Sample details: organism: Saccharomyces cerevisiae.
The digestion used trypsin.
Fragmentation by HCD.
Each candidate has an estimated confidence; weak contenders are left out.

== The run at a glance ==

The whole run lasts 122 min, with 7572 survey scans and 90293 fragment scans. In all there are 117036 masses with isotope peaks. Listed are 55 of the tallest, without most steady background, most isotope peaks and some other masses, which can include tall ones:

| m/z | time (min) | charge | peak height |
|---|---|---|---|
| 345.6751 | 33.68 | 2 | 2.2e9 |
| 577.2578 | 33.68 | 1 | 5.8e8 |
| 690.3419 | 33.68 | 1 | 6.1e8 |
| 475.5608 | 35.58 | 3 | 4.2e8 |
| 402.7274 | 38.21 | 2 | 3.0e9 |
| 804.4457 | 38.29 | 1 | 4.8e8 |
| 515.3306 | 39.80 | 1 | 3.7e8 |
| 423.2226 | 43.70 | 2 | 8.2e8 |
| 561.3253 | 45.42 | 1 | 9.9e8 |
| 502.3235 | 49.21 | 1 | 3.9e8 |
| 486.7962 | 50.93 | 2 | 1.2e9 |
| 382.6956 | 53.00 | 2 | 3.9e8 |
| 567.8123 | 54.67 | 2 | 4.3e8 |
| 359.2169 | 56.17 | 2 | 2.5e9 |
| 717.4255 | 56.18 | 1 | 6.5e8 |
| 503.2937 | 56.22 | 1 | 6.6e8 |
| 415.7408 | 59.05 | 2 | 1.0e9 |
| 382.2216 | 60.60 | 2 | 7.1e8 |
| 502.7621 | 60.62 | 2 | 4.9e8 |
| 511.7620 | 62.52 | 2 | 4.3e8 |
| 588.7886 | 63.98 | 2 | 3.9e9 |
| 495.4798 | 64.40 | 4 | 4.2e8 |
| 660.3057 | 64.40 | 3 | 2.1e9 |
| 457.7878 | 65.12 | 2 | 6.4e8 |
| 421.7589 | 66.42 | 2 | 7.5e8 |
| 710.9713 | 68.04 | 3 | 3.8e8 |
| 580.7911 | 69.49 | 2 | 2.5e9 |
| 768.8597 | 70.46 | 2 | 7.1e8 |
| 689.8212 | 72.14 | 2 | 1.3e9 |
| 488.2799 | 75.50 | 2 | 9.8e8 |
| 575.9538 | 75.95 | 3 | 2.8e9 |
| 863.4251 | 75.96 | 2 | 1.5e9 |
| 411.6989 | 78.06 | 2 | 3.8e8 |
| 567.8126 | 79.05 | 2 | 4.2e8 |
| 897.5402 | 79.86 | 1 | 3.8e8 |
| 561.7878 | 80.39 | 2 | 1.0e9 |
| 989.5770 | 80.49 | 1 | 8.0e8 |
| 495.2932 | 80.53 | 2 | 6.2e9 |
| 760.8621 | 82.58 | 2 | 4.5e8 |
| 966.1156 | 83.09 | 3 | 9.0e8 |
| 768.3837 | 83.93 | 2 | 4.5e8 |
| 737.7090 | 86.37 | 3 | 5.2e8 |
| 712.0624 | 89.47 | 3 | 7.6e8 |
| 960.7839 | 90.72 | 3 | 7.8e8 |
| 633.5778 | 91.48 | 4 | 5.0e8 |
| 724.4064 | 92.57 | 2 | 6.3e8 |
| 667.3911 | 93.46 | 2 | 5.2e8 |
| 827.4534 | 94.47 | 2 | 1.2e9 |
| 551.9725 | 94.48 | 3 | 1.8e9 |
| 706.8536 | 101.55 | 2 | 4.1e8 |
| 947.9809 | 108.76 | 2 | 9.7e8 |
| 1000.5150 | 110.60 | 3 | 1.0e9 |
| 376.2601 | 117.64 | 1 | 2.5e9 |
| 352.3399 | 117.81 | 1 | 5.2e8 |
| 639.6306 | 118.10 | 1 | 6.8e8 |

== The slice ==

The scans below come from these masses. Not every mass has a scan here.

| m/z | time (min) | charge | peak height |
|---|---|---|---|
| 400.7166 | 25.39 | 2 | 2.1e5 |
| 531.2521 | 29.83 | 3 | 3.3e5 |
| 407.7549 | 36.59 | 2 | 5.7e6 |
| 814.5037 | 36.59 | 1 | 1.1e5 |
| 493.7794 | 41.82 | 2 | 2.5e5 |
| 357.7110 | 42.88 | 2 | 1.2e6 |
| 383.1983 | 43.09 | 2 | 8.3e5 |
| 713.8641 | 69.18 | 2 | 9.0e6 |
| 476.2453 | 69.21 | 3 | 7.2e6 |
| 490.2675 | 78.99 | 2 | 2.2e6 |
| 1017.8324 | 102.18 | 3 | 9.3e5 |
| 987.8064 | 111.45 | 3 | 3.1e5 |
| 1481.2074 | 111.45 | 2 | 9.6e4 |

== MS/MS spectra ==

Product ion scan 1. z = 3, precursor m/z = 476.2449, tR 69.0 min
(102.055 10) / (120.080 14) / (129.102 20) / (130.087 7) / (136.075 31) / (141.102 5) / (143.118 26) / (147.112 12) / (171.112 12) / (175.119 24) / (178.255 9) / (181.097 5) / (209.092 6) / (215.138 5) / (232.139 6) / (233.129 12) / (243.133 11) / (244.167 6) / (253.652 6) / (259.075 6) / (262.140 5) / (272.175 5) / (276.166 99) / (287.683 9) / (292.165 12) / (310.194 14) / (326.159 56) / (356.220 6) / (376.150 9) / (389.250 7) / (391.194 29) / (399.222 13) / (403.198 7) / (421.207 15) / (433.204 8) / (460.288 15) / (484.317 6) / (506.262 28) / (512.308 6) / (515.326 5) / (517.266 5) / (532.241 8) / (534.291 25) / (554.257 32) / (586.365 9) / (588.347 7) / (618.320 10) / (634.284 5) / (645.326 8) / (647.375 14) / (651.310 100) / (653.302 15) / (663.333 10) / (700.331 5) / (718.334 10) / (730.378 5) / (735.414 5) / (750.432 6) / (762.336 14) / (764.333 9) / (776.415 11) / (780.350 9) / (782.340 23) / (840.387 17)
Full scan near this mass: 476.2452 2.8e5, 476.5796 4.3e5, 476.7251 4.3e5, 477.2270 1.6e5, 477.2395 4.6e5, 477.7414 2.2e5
Possible peptides: {"YKELIEPYDTR": 0.99}
What each peak is: Imm-E (102.055); Imm-Y (136.075); y1 (175.119); int(EL-28) (215.138); int(EL) (243.133); y2 (276.166); b2 (292.165); y5^2 (326.159); int(ELI) (356.220); int(PYD) (376.150); y3 (391.194); b3-18 (403.198); b3 (421.207); b4-17 (517.266); b4 (534.291); y4 (554.257); y5-17 (634.284); b5 (647.375); y5 (651.310); y6-18 (762.336); b6 (776.415); y6 (780.350)

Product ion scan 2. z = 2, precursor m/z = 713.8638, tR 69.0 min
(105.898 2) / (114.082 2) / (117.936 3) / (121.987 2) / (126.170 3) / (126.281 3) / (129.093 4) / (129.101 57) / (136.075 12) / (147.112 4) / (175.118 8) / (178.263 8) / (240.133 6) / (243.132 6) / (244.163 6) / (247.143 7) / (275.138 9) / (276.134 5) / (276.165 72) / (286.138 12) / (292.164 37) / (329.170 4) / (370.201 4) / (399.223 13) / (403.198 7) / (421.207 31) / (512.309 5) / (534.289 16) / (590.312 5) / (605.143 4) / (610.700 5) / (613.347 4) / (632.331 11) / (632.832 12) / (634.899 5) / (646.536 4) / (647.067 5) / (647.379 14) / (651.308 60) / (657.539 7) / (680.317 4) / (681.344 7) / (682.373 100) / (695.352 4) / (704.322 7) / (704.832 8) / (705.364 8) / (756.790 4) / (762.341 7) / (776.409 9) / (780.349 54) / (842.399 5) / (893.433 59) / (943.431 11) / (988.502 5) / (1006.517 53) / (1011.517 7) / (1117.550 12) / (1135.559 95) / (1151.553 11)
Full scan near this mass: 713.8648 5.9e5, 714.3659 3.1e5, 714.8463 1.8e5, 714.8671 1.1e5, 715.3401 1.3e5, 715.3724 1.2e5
Same neutral mass as scan 1, at another charge and at about the same time. Shared peaks include scan 1's b3, b4, b5, b6, y1, y2, y5 and y6.
Possible peptides: {"YKELIEPYDTR": 0.99}
What each peak is: Imm-Y (136.075); y1 (175.118); int(EL) (243.132); b2-17 (275.138); y2 (276.165); b2 (292.164); b3-18 (403.198); b3 (421.207); b4 (534.289); y10^2 (632.331); y10^2+i (632.832); b5 (647.379); y5 (651.308); y6-18 (762.341); b6 (776.409); y6 (780.349); y7 (893.433); y8-18 (988.502); y8 (1006.517); y9-18 (1117.550); y9 (1135.559); b9 (1151.553)

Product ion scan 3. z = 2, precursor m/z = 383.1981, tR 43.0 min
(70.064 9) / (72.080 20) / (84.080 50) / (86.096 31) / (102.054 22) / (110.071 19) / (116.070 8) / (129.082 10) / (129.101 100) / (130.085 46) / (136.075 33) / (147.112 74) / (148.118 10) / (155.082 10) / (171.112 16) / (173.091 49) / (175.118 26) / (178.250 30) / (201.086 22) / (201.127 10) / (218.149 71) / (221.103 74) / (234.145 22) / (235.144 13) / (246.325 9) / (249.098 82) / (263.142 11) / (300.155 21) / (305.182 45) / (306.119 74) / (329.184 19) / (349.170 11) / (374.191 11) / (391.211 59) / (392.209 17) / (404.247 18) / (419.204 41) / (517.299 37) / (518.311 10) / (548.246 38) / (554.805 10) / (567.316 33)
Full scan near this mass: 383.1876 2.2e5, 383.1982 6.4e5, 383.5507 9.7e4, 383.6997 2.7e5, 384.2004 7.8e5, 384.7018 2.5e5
Possible peptides: {"[Gln->pyro-Glu]-QHGLEAK": 0.98}
What each peak is: Imm-K-17 (84.080); Imm-L/I (86.096); Imm-E (102.054); Imm-H (110.071); y1-18 (129.101); y1-17 (130.085); y1 (147.112); int(GL) (171.112); int(EA-28) (173.091); int(EA) (201.086); y2 (218.149); a2 (221.103); b2 (249.098); int(GLE) (300.155); b3 (306.119); y3-18 (329.184); precursor-18^2 (374.191); a4 (391.211); b4 (419.204); y5 (517.299); b5 (548.246)

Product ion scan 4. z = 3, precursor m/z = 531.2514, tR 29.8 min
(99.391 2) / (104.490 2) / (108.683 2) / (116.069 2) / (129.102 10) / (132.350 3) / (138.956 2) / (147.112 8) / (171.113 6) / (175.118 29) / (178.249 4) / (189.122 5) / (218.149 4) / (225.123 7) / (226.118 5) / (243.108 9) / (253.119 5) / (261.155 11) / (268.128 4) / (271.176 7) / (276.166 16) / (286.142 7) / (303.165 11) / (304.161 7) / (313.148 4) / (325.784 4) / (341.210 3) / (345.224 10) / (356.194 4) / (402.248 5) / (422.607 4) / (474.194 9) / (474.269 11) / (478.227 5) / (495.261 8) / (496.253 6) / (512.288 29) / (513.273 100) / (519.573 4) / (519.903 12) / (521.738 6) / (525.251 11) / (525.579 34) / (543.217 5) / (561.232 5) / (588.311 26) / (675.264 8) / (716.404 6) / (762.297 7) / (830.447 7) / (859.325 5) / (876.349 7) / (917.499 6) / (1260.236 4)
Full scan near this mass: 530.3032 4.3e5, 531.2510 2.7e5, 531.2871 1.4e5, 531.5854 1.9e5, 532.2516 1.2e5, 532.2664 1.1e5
Possible peptides: {"RSDDSNSNKNEGIR": 0.99}
What each peak is: y1 (175.118); y2-17 (271.176); y5-17^2 (286.142); y3 (345.224); b4 (474.194); y4 (474.269); precursor-18^3 (525.251); precursor-17^3 (525.579); b5-18 (543.217); b5 (561.232); y5 (588.311); b6 (675.264); y6 (716.404); b7 (762.297); y7 (830.447); b8-17 (859.325); b8 (876.349)

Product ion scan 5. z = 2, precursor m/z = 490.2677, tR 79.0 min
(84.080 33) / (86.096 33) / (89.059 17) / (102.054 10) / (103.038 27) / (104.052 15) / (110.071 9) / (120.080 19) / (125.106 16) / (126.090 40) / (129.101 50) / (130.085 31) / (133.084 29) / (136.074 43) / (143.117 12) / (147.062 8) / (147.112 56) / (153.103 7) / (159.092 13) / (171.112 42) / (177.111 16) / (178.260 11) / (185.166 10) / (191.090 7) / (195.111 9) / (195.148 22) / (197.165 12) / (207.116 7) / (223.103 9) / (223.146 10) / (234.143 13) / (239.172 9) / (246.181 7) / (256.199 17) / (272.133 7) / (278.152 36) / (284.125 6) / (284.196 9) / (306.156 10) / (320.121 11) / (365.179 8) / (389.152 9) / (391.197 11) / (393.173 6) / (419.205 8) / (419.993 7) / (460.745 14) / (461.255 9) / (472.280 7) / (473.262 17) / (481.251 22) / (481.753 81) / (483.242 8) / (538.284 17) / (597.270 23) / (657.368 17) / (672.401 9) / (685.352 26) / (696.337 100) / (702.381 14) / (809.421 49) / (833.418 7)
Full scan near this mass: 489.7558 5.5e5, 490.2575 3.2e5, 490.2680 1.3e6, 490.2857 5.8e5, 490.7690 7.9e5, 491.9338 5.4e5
Possible peptides: {"[Acetyl]-KIVDGFMK": 0.90}
What each peak is: Imm-K-17 (84.080); Imm-L/I (86.096); Imm-M (104.052); Imm-F (120.080); y1-18 (129.101); y1-17 (130.085); a1 (143.117); y1 (147.112); b1 (171.112); a2 (256.199); y2 (278.152); b2 (284.196); int(DGF) (320.121); precursor-17^2 (481.753); b5-17 (538.284); y5 (597.270); b6-17 (685.352); y6 (696.337); b6 (702.381); y7 (809.421); b7 (833.418)

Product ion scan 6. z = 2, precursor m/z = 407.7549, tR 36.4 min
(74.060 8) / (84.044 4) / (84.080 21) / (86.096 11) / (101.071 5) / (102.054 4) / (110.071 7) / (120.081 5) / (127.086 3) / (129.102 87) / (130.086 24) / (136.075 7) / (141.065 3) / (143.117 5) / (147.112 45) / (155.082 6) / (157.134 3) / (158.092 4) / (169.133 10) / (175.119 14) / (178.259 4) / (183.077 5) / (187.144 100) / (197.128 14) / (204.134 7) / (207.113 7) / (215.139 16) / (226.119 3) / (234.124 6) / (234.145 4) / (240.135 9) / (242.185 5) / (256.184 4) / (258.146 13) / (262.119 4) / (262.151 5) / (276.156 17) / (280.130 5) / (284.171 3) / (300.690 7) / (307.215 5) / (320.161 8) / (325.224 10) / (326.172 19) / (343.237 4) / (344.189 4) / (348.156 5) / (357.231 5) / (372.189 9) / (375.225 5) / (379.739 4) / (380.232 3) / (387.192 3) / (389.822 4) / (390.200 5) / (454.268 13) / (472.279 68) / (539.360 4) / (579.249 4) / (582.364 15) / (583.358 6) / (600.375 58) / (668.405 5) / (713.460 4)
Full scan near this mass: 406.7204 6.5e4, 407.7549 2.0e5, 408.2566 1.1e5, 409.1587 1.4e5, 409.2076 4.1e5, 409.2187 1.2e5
Possible peptides: {"TLKPVEK": 0.99}
What each peak is: a1 (74.060); Imm-E-18 (84.044); Imm-K-17 (84.080); Imm-L/I (86.096); Imm-E (102.054); y1-18 (129.102); y1-17 (130.086); y1 (147.112); a2 (187.144); b2-18 (197.128); b2 (215.139); int(LK) (242.185); y2-18 (258.146); y2 (276.156); y5^2 (300.690); b3-18 (325.224); int(PVE) (326.172); b3 (343.237); y6^2 (357.231); y3 (375.225); y4-18 (454.268); y4 (472.279); b5 (539.360); y5-18 (582.364); y5 (600.375); b6 (668.405); y6 (713.460)

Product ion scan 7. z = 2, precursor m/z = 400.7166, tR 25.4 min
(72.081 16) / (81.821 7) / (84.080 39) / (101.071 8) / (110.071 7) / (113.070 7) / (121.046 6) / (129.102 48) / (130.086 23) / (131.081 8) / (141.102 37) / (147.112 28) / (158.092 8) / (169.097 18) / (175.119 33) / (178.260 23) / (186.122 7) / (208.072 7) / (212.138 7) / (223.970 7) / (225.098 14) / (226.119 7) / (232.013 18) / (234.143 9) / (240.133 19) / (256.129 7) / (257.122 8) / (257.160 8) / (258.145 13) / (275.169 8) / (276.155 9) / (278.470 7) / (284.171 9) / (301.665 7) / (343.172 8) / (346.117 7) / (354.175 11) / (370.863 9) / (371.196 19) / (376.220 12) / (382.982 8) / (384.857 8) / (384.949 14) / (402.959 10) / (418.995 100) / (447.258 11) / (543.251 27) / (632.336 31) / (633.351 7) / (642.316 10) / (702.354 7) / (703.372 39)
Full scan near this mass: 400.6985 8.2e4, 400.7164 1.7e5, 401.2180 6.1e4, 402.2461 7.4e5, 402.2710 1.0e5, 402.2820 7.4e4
Possible peptides: {"PAGQATQK": 0.99}
What each peak is: Imm-K-17 (84.080); Imm-Q (101.071); y1-18 (129.102); y1-17 (130.086); a2 (141.102); y1 (147.112); b2 (169.097); b3 (226.119); int(AGQ) (257.122); y2-18 (257.160); y2-17 (258.145); y2 (275.169); b4 (354.175); y3 (376.220); y4 (447.258); y6 (632.336); y7 (703.372)

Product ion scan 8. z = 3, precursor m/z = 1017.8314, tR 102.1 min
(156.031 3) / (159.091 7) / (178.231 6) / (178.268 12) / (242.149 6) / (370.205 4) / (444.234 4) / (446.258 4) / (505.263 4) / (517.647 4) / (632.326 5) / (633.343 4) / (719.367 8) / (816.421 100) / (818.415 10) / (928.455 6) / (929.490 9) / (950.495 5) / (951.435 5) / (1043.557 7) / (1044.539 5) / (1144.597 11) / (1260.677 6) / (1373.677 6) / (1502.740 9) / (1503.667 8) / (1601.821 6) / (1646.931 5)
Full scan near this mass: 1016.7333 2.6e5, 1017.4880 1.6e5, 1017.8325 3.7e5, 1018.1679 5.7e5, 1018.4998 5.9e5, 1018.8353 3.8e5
Possible peptides: {"IQQSQFFAVGGTWVENDTNIPSGESLAR": 0.90}
What each peak is: Imm-W (159.091); b2 (242.149); b3 (370.205); y6 (632.326); y7 (719.367); y8 (816.421); y9 (929.490); y10 (1043.557); y11 (1144.597); y13 (1373.677)

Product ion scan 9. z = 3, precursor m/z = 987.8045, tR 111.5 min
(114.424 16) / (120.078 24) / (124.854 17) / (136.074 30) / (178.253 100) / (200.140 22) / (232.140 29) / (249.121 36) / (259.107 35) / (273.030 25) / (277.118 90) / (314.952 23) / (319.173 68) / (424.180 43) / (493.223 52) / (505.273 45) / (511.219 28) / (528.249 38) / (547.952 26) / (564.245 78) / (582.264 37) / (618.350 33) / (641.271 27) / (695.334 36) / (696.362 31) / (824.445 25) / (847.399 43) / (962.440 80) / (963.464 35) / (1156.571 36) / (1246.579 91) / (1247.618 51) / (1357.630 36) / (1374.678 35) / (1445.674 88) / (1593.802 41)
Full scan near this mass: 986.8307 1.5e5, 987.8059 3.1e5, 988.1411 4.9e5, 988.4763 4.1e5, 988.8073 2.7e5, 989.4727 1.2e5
Possible peptides: {"[Acetyl]-YAFSALFANDNLFAQGNIDNDLSVSGR": 0.90}
What each peak is: Imm-F (120.078); Imm-Y (136.074); y2 (232.140); a2 (249.121); b2-18 (259.107); b2 (277.118); y3 (319.173); b3 (424.180); y5 (505.273); b4 (511.219); b5-18 (564.245); b5 (582.264); y6 (618.350); b6 (695.334); y9 (962.440); y12 (1246.579); y13-17 (1357.630); y13 (1374.678); y14 (1445.674)

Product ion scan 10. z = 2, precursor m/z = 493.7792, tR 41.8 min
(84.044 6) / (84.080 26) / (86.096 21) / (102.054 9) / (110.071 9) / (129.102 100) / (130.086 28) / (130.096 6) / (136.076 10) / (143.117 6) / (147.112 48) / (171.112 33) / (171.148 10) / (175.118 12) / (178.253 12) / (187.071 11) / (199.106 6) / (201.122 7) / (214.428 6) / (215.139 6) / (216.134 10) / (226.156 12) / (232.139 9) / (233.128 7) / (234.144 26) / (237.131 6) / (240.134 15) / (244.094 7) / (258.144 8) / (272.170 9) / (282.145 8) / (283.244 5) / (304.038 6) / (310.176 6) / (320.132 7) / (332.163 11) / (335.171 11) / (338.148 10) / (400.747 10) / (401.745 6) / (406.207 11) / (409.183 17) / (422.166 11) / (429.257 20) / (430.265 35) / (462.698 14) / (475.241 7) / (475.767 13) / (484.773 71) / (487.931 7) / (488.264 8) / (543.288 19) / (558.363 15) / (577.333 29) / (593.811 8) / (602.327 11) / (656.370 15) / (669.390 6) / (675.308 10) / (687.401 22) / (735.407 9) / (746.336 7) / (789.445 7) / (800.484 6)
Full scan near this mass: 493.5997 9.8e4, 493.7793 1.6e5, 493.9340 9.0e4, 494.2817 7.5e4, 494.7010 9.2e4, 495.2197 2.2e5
Possible peptides: {"EGLEKPVSK": 0.99}
What each peak is: Imm-E-18 (84.044); Imm-K-17 (84.080); Imm-L/I (86.096); a1 (102.054); y1-18 (129.102); y1-17 (130.086); y1 (147.112); b2 (187.071); y2-18 (216.134); y2 (234.144); b3-18 (282.145); y7^2 (400.747); y8^2 (429.257); y4 (430.265); precursor-18^2 (484.773); y5 (558.363); y6-18 (669.390); y6 (687.401); b7-18 (735.407); y7 (800.484)

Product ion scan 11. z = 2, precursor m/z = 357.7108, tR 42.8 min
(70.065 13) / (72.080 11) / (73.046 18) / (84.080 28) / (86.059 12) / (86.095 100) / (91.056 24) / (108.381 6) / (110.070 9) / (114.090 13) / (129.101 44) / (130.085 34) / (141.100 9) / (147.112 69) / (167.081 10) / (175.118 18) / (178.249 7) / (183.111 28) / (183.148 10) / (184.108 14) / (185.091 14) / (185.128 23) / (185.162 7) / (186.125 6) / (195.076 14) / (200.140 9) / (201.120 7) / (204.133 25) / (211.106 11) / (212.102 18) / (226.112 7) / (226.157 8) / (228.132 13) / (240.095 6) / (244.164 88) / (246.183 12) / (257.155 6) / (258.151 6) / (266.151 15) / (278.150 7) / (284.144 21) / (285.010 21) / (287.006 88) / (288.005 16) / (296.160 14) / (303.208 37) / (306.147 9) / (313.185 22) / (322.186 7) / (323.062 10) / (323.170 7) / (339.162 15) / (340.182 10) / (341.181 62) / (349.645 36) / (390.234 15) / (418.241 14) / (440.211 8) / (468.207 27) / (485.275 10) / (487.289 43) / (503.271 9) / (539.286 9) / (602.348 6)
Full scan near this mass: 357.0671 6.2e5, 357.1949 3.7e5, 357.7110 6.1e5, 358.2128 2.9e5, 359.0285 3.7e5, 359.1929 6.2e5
Possible peptides: {"INPSVGK": 0.95}
What each peak is: Imm-P (70.065); Imm-V (72.080); Imm-K-17 (84.080); Imm-L/I (86.095); y1-18 (129.101); y1-17 (130.085); y1 (147.112); y2-18 (186.125); a2 (200.140); y2 (204.133); b2-17 (211.106); b2 (228.132); y3 (303.208); int(PSVG) (341.181); y4 (390.234); y5 (487.289)

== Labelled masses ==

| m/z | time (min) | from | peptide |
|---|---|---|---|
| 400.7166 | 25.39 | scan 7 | PAGQATQK |
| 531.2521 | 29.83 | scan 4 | RSDDSNSNKNEGIR |
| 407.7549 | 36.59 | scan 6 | TLKPVEK |
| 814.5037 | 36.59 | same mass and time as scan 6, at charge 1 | TLKPVEK |
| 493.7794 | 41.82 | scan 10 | EGLEKPVSK |
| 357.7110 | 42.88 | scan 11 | INPSVGK |
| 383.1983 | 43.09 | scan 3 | [Gln->pyro-Glu]-QHGLEAK |
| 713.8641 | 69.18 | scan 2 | YKELIEPYDTR |
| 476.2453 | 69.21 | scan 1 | YKELIEPYDTR |
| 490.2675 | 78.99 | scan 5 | [Acetyl]-KIVDGFMK |
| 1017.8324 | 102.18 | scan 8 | IQQSQFFAVGGTWVENDTNIPSGESLAR |
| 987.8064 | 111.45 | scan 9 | [Acetyl]-YAFSALFANDNLFAQGNIDNDLSVSGR |
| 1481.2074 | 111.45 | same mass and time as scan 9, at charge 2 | [Acetyl]-YAFSALFANDNLFAQGNIDNDLSVSGR |